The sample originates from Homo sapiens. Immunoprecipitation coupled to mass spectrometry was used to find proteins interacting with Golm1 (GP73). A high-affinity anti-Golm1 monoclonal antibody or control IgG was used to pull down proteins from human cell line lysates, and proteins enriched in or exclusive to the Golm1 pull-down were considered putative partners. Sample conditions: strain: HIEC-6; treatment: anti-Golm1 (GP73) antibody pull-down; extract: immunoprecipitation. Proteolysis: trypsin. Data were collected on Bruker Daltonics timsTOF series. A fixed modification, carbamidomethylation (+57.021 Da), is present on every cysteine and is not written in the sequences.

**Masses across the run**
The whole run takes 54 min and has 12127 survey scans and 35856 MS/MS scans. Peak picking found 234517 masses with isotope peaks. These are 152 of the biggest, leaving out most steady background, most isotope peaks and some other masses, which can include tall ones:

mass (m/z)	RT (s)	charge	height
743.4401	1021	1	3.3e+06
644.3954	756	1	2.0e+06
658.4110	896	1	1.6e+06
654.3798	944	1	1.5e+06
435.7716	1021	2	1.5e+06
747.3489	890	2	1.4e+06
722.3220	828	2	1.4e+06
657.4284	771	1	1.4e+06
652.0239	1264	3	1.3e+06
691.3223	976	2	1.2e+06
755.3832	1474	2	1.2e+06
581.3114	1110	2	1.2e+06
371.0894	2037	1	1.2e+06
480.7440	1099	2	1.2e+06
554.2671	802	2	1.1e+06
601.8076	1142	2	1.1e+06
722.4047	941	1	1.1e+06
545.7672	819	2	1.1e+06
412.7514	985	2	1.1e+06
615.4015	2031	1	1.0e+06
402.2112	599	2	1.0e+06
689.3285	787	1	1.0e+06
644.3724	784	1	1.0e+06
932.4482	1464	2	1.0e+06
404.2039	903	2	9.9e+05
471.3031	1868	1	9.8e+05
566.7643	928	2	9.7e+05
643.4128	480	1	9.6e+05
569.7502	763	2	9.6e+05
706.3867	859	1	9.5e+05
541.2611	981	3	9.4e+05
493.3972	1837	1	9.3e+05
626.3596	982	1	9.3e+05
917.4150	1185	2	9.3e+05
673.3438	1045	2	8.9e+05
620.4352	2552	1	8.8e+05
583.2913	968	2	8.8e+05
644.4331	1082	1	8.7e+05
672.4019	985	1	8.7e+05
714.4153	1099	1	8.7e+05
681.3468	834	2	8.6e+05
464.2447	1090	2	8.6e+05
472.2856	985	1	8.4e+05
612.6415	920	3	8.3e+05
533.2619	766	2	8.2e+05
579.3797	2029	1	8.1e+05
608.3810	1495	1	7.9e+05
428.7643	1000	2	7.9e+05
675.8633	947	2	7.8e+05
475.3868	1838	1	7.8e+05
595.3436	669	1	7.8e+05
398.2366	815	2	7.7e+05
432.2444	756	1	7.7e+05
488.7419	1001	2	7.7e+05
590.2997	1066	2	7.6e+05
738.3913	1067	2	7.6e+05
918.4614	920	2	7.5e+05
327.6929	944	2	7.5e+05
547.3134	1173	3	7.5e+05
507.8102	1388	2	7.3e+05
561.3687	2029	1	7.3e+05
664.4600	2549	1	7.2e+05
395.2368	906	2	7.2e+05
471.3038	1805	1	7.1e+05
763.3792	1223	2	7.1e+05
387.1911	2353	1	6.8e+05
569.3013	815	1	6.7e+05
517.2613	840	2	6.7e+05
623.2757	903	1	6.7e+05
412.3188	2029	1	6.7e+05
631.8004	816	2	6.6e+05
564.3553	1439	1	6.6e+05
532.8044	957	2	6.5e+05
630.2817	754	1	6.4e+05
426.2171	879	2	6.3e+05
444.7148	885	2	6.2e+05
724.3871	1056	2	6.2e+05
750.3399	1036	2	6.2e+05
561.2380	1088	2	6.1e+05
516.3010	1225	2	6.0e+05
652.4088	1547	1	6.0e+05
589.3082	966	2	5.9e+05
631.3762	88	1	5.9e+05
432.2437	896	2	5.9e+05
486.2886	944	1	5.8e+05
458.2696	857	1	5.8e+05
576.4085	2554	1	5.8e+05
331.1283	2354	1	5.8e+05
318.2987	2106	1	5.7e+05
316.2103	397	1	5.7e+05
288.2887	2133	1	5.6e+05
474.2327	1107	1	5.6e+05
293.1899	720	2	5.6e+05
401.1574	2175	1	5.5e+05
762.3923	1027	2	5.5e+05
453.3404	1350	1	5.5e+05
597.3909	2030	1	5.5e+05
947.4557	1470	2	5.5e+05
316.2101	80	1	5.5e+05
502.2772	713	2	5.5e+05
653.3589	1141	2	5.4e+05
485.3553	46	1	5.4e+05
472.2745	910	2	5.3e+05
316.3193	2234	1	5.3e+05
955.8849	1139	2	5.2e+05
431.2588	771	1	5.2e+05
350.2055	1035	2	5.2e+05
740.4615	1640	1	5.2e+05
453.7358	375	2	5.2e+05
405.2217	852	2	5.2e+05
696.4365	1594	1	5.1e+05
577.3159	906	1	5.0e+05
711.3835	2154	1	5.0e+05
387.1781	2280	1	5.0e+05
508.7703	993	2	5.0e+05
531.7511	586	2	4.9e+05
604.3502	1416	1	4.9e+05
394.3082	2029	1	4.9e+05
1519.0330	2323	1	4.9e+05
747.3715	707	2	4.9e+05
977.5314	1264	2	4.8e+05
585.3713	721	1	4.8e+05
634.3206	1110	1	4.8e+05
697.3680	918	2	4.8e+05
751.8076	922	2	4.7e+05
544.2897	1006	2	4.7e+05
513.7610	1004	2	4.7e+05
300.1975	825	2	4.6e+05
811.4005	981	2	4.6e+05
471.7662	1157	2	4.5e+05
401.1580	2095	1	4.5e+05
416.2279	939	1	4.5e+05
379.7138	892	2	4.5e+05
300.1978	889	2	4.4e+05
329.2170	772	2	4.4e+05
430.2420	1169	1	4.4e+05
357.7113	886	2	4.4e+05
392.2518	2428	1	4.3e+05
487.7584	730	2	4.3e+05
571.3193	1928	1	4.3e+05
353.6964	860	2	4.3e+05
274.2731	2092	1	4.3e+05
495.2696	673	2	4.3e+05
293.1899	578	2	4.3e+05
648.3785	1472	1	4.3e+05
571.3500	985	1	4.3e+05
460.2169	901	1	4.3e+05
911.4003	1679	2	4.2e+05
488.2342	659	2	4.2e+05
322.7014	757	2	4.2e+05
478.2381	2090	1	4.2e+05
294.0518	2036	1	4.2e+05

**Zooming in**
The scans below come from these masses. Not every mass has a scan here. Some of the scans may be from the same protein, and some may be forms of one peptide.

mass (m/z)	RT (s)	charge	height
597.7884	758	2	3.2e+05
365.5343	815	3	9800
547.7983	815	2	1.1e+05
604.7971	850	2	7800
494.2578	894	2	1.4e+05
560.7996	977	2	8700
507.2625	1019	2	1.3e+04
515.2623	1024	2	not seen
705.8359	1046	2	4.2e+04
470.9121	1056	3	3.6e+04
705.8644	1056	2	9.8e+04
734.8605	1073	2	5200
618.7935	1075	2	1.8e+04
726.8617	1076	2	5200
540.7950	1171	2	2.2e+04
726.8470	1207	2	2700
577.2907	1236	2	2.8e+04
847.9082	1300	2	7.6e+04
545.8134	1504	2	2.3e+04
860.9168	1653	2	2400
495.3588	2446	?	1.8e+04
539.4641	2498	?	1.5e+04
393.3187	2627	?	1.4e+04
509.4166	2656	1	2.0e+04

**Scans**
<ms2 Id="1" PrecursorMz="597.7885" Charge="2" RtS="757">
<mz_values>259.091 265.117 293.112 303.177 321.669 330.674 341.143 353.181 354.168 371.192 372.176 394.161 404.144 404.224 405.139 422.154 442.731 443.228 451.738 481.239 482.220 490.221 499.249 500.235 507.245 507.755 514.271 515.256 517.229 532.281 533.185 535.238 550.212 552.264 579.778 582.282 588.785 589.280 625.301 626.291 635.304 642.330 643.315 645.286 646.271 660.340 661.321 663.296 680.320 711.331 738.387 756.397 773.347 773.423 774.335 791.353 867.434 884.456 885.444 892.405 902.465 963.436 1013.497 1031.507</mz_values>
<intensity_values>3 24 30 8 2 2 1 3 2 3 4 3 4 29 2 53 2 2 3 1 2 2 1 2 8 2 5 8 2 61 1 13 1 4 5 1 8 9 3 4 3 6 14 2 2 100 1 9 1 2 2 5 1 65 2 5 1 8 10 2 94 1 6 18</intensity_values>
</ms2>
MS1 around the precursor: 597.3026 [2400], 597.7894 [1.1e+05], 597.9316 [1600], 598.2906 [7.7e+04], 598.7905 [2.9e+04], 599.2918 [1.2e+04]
Putative peptide: YEELQQTAGR (prob. 99%)
Protein: Keratin, type II cytoskeletal 5 (KRT5, P13647) (or a close relative), a common contaminant
Fragment annotation: int. EE at 259.091, a2 at 265.117, b2 at 293.112, y3 at 303.177, y6-H2O++ at 321.669, y6++ at 330.674, int. ELQ-H2O at 353.181, int. ELQ at 371.192, int. EEL at 372.176, a3 at 394.161, b3-H2O at 404.144, y4 at 404.224, b3 at 422.154, y8-H2O++ at 442.731, y8-NH3++ at 443.228, y8++ at 451.738, int. ELQQ at 499.249, int. EELQ at 500.235, a4 at 507.245, y5-H2O at 514.271, y5-NH3 at 515.256, b4-H2O at 517.229, y5 at 532.281, b4 at 535.238, prec-H2O++ at 588.785, prec-NH3++ at 589.280, a5 at 635.304, y6-H2O at 642.330, y6-NH3 at 643.315, b5-H2O at 645.286, b5-NH3 at 646.271, y6 at 660.340, b5 at 663.296, y7-NH3 at 756.397, b6-H2O at 773.347, y7 at 773.423, b6 at 791.353, y8-H2O at 884.456, y8-NH3 at 885.444, b7 at 892.405, y8 at 902.465, b8 at 963.436, y9-H2O at 1013.497, y9 at 1031.507

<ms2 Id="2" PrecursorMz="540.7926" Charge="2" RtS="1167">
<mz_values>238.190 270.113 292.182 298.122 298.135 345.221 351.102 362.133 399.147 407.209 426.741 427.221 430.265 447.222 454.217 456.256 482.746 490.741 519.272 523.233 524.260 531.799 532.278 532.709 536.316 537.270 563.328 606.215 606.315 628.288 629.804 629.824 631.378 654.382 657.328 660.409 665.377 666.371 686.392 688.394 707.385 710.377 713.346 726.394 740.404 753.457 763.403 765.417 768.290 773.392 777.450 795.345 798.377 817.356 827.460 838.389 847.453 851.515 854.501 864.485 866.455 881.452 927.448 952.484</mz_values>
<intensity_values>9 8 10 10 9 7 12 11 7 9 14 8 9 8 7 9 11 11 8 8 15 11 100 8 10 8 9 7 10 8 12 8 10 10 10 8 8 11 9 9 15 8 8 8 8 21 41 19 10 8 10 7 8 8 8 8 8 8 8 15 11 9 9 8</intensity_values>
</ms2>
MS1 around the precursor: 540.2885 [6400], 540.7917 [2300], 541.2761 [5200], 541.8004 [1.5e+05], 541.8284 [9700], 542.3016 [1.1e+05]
Putative peptide: no confident match

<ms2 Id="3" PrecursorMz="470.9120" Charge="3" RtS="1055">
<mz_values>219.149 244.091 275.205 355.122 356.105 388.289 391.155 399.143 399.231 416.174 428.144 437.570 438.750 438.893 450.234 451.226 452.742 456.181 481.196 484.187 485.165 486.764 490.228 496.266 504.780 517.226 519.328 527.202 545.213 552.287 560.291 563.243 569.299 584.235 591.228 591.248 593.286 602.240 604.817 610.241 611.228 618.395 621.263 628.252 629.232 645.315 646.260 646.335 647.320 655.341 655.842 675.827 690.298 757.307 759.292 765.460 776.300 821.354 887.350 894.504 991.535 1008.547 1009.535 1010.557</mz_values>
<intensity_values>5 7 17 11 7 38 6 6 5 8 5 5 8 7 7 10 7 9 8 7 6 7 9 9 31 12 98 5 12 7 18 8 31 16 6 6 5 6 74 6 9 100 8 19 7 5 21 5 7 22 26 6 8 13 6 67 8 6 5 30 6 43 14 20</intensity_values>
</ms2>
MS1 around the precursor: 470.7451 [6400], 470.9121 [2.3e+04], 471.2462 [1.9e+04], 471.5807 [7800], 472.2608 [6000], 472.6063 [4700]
Putative peptide: TTAENEFVMLKK (prob. 99%)
Protein: Keratin, type II cytoskeletal 5 (KRT5, P13647) (or a close relative), a common contaminant
Fragment annotation: int. EN at 244.091, y2 at 275.205, y3 at 388.289, int. TAEN at 416.174, y7-H2O++ at 438.750, int. NEFV at 490.228, y8-NH3++ at 496.266, y8++ at 504.780, b5 at 517.226, y4 at 519.328, y9-H2O++ at 560.291, y9++ at 569.299, y10++ at 604.817, y5 at 618.395, b6-H2O at 628.252, b6-NH3 at 629.232, b6 at 646.260, y11-H2O++ at 646.335, y11++ at 655.341, y11++ 13C at 655.842, y6 at 765.460, b7-NH3 at 776.300, y7 at 894.504, y8 at 1008.547

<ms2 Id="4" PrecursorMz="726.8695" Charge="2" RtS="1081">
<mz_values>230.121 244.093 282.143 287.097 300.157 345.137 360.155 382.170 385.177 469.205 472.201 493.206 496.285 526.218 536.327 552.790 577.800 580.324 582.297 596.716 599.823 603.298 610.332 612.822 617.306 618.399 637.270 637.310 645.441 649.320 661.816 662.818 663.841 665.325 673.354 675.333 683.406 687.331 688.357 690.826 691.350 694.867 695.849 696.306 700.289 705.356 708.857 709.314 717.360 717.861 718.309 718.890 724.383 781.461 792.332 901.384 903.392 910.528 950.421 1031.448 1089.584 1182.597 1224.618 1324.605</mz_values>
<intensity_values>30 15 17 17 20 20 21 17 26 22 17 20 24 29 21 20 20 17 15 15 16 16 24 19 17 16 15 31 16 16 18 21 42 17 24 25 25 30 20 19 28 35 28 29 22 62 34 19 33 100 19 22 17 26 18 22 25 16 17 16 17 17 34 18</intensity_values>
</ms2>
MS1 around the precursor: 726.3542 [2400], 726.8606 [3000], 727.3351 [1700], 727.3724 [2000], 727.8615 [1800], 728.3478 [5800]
Putative peptide: no reliable match

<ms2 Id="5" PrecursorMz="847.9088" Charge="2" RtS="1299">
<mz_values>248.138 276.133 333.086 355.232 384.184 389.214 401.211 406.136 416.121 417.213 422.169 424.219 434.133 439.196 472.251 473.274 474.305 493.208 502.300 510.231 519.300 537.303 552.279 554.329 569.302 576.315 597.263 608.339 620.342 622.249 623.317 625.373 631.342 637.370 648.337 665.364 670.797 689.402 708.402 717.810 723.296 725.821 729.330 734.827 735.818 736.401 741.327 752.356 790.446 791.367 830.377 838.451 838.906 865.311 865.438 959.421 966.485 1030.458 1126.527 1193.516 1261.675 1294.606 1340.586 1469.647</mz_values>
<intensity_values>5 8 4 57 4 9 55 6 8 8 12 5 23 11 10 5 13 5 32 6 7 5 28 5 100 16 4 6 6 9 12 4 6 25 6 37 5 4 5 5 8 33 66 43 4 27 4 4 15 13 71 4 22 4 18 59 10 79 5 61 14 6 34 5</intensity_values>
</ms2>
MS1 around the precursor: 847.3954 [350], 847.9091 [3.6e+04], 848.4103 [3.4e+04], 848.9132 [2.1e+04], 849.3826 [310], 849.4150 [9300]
Putative peptide: LLQFYAETCPAPER (prob. 99%)
Protein: Unconventional myosin-Ic (MYO1C, O00159)
Fragment annotation: int. QF-CO at 248.138, int. QF at 276.133, b3 at 355.232, y3-NH3 at 384.184, int. LQF at 389.214, y3 at 401.211, int. QFY at 439.196, y4 at 472.251, a4 at 474.305, b4 at 502.300, int. QFYA at 510.231, y5-NH3 at 552.279, y5 at 569.302, y10++ at 597.263, a5 at 637.370, b5-NH3 at 648.337, b5 at 665.364, y11++ at 670.797, a6 at 708.402, y12-H2O++ at 725.821, y6 at 729.330, y12++ at 734.827, b6 at 736.401, y13++ at 791.367, y7 at 830.377, prec-H2O++ at 838.906, b7 at 865.438, y8 at 959.421, b8 at 966.485, y9 at 1030.458, b9 at 1126.527, y10 at 1193.516, b11 at 1294.606, y11 at 1340.586

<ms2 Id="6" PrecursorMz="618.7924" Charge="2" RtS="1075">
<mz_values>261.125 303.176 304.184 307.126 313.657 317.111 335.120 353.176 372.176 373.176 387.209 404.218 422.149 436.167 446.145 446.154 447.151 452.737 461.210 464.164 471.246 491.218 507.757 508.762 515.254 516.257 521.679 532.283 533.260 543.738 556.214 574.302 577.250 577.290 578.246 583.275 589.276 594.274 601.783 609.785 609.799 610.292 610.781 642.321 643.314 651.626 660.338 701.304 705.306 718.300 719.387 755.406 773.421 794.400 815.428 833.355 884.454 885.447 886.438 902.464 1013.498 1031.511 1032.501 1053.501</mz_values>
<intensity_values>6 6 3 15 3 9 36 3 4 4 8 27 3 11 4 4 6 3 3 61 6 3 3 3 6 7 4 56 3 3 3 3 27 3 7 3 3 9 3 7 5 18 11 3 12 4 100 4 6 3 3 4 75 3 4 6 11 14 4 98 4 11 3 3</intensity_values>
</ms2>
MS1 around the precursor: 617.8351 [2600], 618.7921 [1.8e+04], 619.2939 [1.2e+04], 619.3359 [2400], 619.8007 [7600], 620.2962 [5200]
Against scan 1, this peptide measures about 42.01 Da heavier. Shared peaks include that scan's y3, y4, y5, y6, y7, y8 and y9. Shifted by that mass: scan 1's b2 to 335.120, b3 to 464.164, b4 to 577.250, b5 to 705.306, b6 to 833.355.
Putative peptide: [Acetyl]-YEELQQTAGR (prob. 85%); or other (prob. 15%)
Protein: Keratin, type II cytoskeletal 5 (KRT5, P13647) (or a close relative), a common contaminant
Fragment annotation: y3 at 303.176, a2 at 307.126, b2-H2O at 317.111, b2 at 335.120, int. EEL at 372.176, y7++ at 387.209, y4 at 404.218, a3 at 436.167, b3-H2O at 446.154, b3 at 464.164, y5-NH3 at 515.254, y9++ at 516.257, y5 at 532.283, b4 at 577.250, prec-H2O++ at 609.785, y6-H2O at 642.321, y6-NH3 at 643.314, y6 at 660.338, b5 at 705.306, y7-H2O at 755.406, y7 at 773.421, b6 at 833.355, y8-H2O at 884.454, y8-NH3 at 885.447, y8 at 902.464, y9-H2O at 1013.498, y9 at 1031.511

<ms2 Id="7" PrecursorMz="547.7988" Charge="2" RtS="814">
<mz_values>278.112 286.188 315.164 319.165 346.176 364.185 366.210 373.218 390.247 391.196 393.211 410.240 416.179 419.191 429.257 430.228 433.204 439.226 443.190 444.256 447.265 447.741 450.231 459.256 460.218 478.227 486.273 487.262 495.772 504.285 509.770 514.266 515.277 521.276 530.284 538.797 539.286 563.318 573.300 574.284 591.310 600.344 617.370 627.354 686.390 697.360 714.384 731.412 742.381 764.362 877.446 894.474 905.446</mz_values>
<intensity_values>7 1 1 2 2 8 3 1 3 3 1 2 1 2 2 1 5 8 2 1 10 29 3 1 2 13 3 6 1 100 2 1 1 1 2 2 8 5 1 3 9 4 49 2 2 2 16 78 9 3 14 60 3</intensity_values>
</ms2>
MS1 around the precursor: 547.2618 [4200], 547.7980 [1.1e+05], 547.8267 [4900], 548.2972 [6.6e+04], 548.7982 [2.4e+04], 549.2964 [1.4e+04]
Putative peptide: SLYNLGGSKR (prob. 99%)
Protein: Keratin, type II cytoskeletal 5 (KRT5, P13647) (or a close relative), a common contaminant
Fragment annotation: int. YN at 278.112, y2-NH3 at 286.188, int. LGGS at 315.164, b3-H2O at 346.176, b3 at 364.185, y7++ at 366.210, y3-NH3 at 373.218, y3 at 390.247, int. LYN at 391.196, y4-H2O at 429.257, y8-NH3++ at 439.226, y4 at 447.265, y8++ at 447.741, a4 at 450.231, b4-H2O at 460.218, b4 at 478.227, y5-H2O at 486.273, y5-NH3 at 487.262, y9-NH3++ at 495.772, y5 at 504.285, prec-H2O++ at 538.797, prec-NH3++ at 539.286, a5 at 563.318, b5-H2O at 573.300, b5-NH3 at 574.284, b5 at 591.310, y6-NH3 at 600.344, y6 at 617.370, y7-NH3 at 714.384, y7 at 731.412, y8-NH3 at 877.446, y8 at 894.474

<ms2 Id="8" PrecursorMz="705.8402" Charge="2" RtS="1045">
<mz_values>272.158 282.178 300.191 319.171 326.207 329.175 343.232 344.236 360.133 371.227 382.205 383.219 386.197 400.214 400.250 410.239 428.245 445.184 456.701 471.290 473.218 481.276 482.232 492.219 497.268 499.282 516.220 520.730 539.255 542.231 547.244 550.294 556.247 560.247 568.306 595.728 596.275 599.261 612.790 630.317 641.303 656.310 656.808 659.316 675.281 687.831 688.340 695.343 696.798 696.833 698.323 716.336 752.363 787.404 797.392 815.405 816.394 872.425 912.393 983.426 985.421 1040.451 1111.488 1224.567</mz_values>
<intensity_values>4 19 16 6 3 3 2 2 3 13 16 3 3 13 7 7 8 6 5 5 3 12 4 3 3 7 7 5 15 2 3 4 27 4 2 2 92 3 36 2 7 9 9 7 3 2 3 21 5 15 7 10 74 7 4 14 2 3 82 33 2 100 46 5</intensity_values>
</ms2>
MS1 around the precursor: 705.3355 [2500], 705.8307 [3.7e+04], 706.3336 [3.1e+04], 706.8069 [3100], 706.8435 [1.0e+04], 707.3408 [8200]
Putative peptide: VSLAGACGVGGYGSR (prob. 99%)
Protein: Keratin, type II cytoskeletal 5 (KRT5, P13647) (or a close relative), a common contaminant
Fragment annotation: int. SLA at 272.158, b3-H2O at 282.178, b3 at 300.191, y3 at 319.171, a4 at 343.232, int. AGAC at 360.133, b4 at 371.227, a5 at 400.250, b5-H2O at 410.239, b5 at 428.245, y9++ at 456.701, a6 at 471.290, b6-H2O at 481.276, y4 at 482.232, y10++ at 492.219, b6 at 499.282, y11++ at 520.730, y5 at 539.255, y12-H2O++ at 547.244, y12++ at 556.247, y6 at 596.275, y13++ at 612.790, b7-H2O at 641.303, y14++ at 656.310, y14++ 13C at 656.808, b7 at 659.316, a8 at 688.340, y7 at 695.343, prec-H2O++ at 696.833, b8-H2O at 698.323, b8 at 716.336, y8 at 752.363, a9 at 787.404, b9-H2O at 797.392, b9 at 815.405, b10 at 872.425, y9 at 912.393, y10 at 983.426, y11 at 1040.451, y12 at 1111.488, y13 at 1224.567

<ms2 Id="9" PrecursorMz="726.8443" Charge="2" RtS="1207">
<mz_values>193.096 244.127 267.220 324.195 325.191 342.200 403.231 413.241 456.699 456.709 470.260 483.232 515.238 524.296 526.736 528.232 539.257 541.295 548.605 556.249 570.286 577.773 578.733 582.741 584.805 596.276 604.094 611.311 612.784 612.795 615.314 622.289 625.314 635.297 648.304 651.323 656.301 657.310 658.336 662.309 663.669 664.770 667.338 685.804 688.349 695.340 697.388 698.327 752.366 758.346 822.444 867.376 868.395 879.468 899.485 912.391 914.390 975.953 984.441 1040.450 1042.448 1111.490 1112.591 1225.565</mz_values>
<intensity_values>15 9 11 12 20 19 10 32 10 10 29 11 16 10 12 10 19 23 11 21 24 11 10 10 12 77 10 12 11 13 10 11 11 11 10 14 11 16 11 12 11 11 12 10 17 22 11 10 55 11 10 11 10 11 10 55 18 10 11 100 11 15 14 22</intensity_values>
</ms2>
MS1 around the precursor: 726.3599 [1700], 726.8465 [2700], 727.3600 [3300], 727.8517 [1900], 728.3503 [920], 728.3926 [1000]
Relative to scan 8, this peptide measures about 42.01 Da heavier. The peaks in common include that scan's y8, y9, y9++, y11, y12, y12++, y13++ and y14++. Moved by the same mass: scan 8's b3 to 342.200, b4 to 413.241, b5 to 470.260, b6 to 541.295, b8 to 758.346.
Putative peptide: [Acetyl]-VSLAGACGVGGYGSR (prob. 90%)
Protein: Keratin, type II cytoskeletal 5 (KRT5, P13647) (or a close relative), a common contaminant
Fragment annotation: b3-H2O at 324.195, b3 at 342.200, b4 at 413.241, y9++ at 456.699, b5 at 470.260, y5 at 539.257, b6 at 541.295, y12++ at 556.249, y6 at 596.276, y13++ at 612.795, y14++ at 656.301, y7 at 695.340, y8 at 752.366, b8 at 758.346, y9 at 912.391, y11 at 1040.450, y12 at 1111.490

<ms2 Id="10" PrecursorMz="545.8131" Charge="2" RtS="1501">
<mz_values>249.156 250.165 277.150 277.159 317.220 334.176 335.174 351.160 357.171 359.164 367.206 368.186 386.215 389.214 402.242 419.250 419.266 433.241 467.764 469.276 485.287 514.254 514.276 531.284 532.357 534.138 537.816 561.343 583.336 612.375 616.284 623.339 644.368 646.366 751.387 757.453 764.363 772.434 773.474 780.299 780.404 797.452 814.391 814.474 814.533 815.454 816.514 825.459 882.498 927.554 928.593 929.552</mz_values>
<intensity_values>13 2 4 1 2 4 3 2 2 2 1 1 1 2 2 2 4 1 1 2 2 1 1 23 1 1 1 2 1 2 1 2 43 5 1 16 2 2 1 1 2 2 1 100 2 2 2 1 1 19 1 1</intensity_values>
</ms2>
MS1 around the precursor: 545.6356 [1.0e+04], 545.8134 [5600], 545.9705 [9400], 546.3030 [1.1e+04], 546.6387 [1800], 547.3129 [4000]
Putative peptide: YLGLLENLR (prob. 99%)
Protein: Unconventional myosin-Ic (MYO1C, O00159)
Fragment annotation: a2 at 249.156, b2 at 277.150, b3 at 334.176, int. LEN at 357.171, y3 at 402.242, y4-NH3 at 514.254, y4 at 531.284, y5 at 644.368, y6 at 757.453, y7-NH3 at 797.452, y7 at 814.474, y8 at 927.554

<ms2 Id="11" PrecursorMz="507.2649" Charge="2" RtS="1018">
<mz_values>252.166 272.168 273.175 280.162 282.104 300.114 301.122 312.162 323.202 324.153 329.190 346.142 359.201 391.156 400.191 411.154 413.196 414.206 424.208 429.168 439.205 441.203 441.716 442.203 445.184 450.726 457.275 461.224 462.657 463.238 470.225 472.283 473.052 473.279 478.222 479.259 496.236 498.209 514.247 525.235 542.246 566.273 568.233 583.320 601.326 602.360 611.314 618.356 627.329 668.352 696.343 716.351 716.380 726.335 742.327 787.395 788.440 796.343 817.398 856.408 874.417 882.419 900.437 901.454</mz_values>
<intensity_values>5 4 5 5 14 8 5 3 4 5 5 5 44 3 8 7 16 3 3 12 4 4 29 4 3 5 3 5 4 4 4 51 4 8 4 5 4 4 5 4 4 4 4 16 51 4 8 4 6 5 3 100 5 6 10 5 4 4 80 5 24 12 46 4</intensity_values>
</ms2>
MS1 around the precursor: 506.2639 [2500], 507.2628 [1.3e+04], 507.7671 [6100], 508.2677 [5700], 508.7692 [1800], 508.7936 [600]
Putative peptide: [Delta:H(2)C(2)]-LGTDEISPR (prob. 85%); or other (prob. 15%)
Protein: Unconventional myosin-Ic (MYO1C, O00159)
Fragment annotation: y2 at 272.168, b3-H2O at 280.162, y3 at 359.201, b4 at 413.196, y4 at 472.283, a5 at 514.247, b5 at 542.246, y5-H2O at 583.320, y5 at 601.326, y6 at 716.351, y7 at 817.398, y8-H2O at 856.408, y8 at 874.417

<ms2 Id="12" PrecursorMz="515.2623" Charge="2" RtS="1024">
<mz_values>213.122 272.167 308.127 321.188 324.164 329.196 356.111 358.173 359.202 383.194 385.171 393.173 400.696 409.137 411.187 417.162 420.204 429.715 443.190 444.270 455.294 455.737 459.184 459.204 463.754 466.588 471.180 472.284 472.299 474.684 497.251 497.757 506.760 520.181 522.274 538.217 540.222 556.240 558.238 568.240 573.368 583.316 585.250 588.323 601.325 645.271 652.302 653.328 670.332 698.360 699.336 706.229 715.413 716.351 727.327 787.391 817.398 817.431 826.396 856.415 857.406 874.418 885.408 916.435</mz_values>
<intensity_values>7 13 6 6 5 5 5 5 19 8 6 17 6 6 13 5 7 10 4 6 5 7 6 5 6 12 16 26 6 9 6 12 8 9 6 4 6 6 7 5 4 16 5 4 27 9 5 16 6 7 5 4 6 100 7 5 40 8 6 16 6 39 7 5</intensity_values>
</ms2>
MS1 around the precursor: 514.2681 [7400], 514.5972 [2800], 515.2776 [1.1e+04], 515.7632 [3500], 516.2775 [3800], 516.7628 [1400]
Compared with scan 11, the neutral mass is about 15.99 Da heavier. The peaks in common include that scan's y2, y3, y4, y5, y6, y7 and y8. Shifted by that mass: scan 11's b5 to 558.238.
Putative peptide: [Acetyl]-LGTDEISPR (prob. 90%)
Protein: Unconventional myosin-Ic (MYO1C, O00159)
Fragment annotation: b2 at 213.122, y2 at 272.167, y3 at 359.202, b4-H2O at 411.187, int. TDEI at 459.204, y4 at 472.284, b5-H2O at 540.222, b5 at 558.238, y5-H2O at 583.316, y5 at 601.325, y6 at 716.351, y7 at 817.398, y8-H2O at 856.415, y8 at 874.418

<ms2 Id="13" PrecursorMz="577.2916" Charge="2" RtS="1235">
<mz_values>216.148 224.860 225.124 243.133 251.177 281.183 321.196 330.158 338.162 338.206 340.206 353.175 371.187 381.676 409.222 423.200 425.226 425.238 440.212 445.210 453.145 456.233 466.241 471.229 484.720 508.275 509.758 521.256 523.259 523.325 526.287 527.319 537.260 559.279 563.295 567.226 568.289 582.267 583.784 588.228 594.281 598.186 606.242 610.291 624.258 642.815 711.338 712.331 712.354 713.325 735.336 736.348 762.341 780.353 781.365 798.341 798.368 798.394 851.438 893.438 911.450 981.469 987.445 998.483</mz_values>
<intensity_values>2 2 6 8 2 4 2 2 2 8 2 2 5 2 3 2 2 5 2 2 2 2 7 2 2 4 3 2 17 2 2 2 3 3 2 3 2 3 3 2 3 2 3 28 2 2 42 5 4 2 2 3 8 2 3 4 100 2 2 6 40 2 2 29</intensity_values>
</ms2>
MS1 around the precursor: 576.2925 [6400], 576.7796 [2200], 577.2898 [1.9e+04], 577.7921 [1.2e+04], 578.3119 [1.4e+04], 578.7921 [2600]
Putative peptide: [Acetyl]-ISISTSGGSFR (prob. 75%); or other (prob. 25%)
Protein: Keratin, type II cytoskeletal 5 (KRT5, P13647) (or a close relative), a common contaminant, if the peptide is right
Fragment annotation: b2-H2O at 225.124, b2 at 243.133, b3-H2O at 338.206, y3 at 409.222, b4-H2O at 425.238, y9++ at 456.233, y4 at 466.241, y5 at 523.259, b5-H2O at 526.287, prec-H2O++ at 568.289, y6 at 610.291, y7 at 711.338, y8-H2O at 780.353, y8 at 798.368, y9-H2O at 893.438, y9 at 911.450, y10-NH3 at 981.469, y10 at 998.483

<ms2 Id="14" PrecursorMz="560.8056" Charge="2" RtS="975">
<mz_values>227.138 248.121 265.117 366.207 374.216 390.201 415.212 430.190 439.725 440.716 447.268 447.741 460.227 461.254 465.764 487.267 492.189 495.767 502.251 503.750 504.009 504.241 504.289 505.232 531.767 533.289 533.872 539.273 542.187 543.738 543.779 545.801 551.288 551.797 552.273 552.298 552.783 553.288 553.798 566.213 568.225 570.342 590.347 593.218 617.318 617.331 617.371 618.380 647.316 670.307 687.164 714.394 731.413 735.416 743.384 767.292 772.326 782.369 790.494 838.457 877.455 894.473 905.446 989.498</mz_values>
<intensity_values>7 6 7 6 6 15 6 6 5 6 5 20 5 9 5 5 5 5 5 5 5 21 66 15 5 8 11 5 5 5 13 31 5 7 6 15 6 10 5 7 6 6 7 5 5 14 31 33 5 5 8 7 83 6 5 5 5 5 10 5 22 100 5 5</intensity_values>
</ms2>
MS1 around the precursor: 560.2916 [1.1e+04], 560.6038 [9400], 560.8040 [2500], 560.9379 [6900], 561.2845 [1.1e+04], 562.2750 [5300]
Against scan 7, this peptide measures about 26.01 Da heavier. Shared peaks include that scan's y4, y5, y6, y7, y7++, y8 and y8++. Moved by the same mass: scan 7's b3 to 390.201, b4 to 504.241, b5 to 617.331.
Putative peptide: [Delta:H(2)C(2)]-SLYNLGGSKR (prob. 85%); or other (prob. 15%)
Protein: Keratin, type II cytoskeletal 5 (KRT5, P13647) (or a close relative), a common contaminant
Fragment annotation: b2 at 227.138, y7++ at 366.207, b3 at 390.201, y4 at 447.268, y8++ at 447.741, y5-NH3 at 487.267, y9-NH3++ at 495.767, b4 at 504.241, y5 at 504.289, prec-H2O++ at 551.797, prec-NH3++ at 552.298, b5 at 617.331, y6 at 617.371, y7-NH3 at 714.394, y7 at 731.413, y8-NH3 at 877.455, y8 at 894.473

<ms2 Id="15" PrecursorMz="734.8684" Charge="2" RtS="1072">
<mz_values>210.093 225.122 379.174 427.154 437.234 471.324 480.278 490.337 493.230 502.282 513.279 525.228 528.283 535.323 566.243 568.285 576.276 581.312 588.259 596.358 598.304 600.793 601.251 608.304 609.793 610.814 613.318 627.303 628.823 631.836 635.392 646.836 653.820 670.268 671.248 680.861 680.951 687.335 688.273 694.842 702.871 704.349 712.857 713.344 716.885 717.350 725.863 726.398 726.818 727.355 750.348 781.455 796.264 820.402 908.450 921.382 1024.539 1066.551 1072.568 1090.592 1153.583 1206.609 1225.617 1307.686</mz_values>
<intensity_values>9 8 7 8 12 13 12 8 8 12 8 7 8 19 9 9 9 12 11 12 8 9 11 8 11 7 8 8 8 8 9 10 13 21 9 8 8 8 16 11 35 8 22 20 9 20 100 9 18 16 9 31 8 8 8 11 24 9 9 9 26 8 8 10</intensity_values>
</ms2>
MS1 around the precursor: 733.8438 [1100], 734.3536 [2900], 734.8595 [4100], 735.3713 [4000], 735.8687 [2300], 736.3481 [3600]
Putative peptide: [Acetyl]-TTAENEFVM[Oxidation]LKK (prob. 35%); or other (prob. 65%)
Protein: Keratin, type II cytoskeletal 5 (KRT5, P13647) (or a close relative), a common contaminant, if the peptide is right
Fragment annotation: y4-CH4SO at 471.324, y4 at 535.323, y9-H2O++ at 568.285, b6-H2O at 670.268, b6-NH3 at 671.248, b6 at 688.273, prec-CH4SO++ at 702.871, prec-H2O++ at 725.863, y6 at 781.455, y8 at 1024.539, y9 at 1153.583, y10-H2O at 1206.609

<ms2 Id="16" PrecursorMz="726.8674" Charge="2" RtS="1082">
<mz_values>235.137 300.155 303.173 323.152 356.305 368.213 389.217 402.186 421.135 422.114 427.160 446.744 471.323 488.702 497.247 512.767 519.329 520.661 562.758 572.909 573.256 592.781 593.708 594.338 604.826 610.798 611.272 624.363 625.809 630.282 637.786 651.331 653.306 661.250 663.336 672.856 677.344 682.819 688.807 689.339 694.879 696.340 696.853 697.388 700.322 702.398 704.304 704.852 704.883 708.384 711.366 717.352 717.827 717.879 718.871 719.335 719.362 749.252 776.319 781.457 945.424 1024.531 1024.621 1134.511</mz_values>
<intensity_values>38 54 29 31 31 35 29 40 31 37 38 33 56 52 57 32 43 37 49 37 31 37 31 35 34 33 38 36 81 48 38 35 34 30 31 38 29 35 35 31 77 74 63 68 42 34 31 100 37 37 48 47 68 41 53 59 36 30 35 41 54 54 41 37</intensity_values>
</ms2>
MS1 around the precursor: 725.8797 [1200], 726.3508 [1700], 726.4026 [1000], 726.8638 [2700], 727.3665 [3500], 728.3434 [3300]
Putative peptide: not identified

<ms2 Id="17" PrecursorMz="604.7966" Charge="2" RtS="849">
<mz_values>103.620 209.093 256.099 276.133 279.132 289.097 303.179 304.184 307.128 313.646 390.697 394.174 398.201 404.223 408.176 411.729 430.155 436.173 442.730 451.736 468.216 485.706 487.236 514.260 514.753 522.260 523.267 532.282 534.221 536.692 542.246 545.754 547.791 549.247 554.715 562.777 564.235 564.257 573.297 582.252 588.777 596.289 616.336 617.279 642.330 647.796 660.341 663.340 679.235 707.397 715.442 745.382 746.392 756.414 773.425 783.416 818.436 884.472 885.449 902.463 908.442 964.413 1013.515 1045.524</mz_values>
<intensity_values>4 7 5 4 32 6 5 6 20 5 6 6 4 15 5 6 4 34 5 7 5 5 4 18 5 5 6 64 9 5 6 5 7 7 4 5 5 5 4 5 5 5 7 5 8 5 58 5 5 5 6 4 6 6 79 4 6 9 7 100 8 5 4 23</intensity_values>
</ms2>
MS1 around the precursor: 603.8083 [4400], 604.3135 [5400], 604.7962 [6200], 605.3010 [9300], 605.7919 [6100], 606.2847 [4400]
Relative to scan 1, this peptide measures about 14.02 Da heavier. Recurring here: that scan's y3, y4, y5, y6, y7, y8 and y8++. Moved by the same mass: that scan's b2 to 307.128, b3 to 436.173, b4 to 549.247, y9 to 1045.524.
Putative peptide: YE[Methyl]ELQQTAGR (prob. 90%)
Protein: Keratin, type II cytoskeletal 5 (KRT5, P13647) (or a close relative), a common contaminant
Fragment annotation: a2 at 279.132, y3 at 303.179, b2 at 307.128, y4 at 404.223, a3 at 408.176, b3 at 436.173, y8-H2O++ at 442.730, y8++ at 451.736, y9-H2O++ at 514.260, y9-NH3++ at 514.753, y9++ at 523.267, y5 at 532.282, b4 at 549.247, prec-NH3++ at 596.289, y6-H2O at 642.330, y6 at 660.341, y7 at 773.425, y8-NH3 at 885.449, y8 at 902.463, y9 at 1045.524

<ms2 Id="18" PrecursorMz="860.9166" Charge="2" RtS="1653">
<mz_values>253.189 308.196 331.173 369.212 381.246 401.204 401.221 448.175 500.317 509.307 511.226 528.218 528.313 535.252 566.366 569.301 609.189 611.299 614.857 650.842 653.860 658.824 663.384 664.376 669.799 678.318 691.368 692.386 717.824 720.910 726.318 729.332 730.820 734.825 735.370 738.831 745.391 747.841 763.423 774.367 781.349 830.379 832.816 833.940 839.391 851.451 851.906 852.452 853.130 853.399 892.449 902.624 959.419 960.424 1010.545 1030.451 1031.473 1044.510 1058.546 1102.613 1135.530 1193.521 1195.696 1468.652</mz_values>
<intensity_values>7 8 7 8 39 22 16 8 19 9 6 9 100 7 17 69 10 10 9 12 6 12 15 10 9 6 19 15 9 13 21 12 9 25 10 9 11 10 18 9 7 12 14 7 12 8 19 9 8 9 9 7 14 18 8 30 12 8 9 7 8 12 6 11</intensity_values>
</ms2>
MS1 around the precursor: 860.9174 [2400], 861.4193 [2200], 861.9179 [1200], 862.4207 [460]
Compared with scan 5, this peptide measures about 26.02 Da heavier. The peaks in common include that scan's y3, y5, y6, y7, y8, y9, y10 and y12++. Shifted by that mass: scan 5's b3 to 381.246, b4 to 528.313, b5 to 691.368.
Putative peptide: [Delta:H(2)C(2)]-LLQFYAETCPAPER (prob. 90%)
Protein: Unconventional myosin-Ic (MYO1C, O00159)
Fragment annotation: b2 at 253.189, b3 at 381.246, y3 at 401.204, a4 at 500.317, b4 at 528.313, y5 at 569.301, a5 at 663.384, b5 at 691.368, y12-NH3++ at 726.318, y6 at 729.332, y12++ at 734.825, b6-NH3 at 745.391, y7 at 830.379, prec-H2O++ at 851.906, y8 at 959.419, y9 at 1030.451, y10 at 1193.521, y12 at 1468.652

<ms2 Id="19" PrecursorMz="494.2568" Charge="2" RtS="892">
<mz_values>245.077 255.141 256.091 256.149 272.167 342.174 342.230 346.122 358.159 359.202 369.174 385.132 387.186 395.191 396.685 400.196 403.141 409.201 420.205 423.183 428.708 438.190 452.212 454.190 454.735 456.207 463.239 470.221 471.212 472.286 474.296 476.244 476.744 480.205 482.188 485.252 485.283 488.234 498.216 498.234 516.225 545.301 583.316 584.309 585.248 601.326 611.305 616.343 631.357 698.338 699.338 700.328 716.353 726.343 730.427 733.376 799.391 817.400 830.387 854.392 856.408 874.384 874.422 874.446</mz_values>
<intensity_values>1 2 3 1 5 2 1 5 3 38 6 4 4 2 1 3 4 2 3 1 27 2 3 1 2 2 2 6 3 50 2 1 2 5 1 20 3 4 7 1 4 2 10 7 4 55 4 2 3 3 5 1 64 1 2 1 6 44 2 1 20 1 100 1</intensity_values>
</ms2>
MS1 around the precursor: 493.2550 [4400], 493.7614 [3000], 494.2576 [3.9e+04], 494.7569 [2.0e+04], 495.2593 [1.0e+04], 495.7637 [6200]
Relative to scan 11, this peptide measures about 26.02 Da lighter. Shared peaks include that scan's y2, y3, y4, y5, y7 and y8. Moved by the same mass: that scan's b4 to 387.186, b5 to 516.225.
Putative peptide: LGTDEISPR (prob. 99%)
Protein: Unconventional myosin-Ic (MYO1C, O00159)
Fragment annotation: int. DE at 245.077, y2-NH3 at 255.141, y2 at 272.167, y3-NH3 at 342.174, int. TDE at 346.122, int. DEI at 358.159, y3 at 359.202, b4-H2O at 369.174, b4 at 387.186, y7-H2O++ at 400.196, int. GTDE at 403.141, y7++ at 409.201, y8-H2O++ at 428.708, y4 at 472.286, prec-H2O++ at 485.252, a5 at 488.234, b5-H2O at 498.216, b5 at 516.225, y5-H2O at 583.316, y5 at 601.326, b6-H2O at 611.305, b7-H2O at 698.338, y7-H2O at 799.391, y7 at 817.400, y8-H2O at 856.408, y8 at 874.422

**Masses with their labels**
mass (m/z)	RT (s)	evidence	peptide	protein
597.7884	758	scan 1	YEELQQTAGR	KRT5 (or a close relative), a contaminant
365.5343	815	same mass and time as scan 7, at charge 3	SLYNLGGSKR	KRT5 (or a close relative), a contaminant
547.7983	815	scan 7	SLYNLGGSKR	KRT5 (or a close relative), a contaminant
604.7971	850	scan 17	YE[Methyl]ELQQTAGR	KRT5 (or a close relative), a contaminant
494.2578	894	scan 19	LGTDEISPR	MYO1C
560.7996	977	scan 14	[Delta:H(2)C(2)]-SLYNLGGSKR	KRT5 (or a close relative), a contaminant
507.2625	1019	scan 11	[Delta:H(2)C(2)]-LGTDEISPR	MYO1C
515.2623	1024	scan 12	[Acetyl]-LGTDEISPR	MYO1C
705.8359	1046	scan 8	VSLAGACGVGGYGSR	KRT5 (or a close relative), a contaminant
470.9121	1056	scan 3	TTAENEFVMLKK	KRT5 (or a close relative), a contaminant
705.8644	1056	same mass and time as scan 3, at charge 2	TTAENEFVMLKK	KRT5 (or a close relative), a contaminant
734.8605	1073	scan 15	[Acetyl]-TTAENEFVM[Oxidation]LKK (only a guess)	KRT5 (or a close relative), a contaminant, if the peptide is right
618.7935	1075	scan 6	[Acetyl]-YEELQQTAGR	KRT5 (or a close relative), a contaminant
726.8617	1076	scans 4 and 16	unassigned	-
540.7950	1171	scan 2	unassigned	-
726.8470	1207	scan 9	[Acetyl]-VSLAGACGVGGYGSR	KRT5 (or a close relative), a contaminant
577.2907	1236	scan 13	[Acetyl]-ISISTSGGSFR (uncertain)	KRT5 (or a close relative), a contaminant, if the peptide is right
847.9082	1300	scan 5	LLQFYAETCPAPER	MYO1C
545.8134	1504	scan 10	YLGLLENLR	MYO1C
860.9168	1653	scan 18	[Delta:H(2)C(2)]-LLQFYAETCPAPER	MYO1C
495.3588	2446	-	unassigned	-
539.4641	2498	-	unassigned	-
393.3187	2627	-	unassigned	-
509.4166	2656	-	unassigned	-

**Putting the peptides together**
- Scans 1, 3, 6, 7, 8, 9, 14 and 17: 4 peptides of Keratin, type II cytoskeletal 5 (KRT5, P13647), a common contaminant. These scans cover residues 49-73, 266-277 and 365-374 of its 590 residues. Scans 13 and 15 may belong here too.
- Scans 5, 10, 11, 12, 18 and 19: 3 peptides of Unconventional myosin-Ic (MYO1C, O00159). These scans cover residues 153-166, 648-656 and 901-909 of its 1063 residues.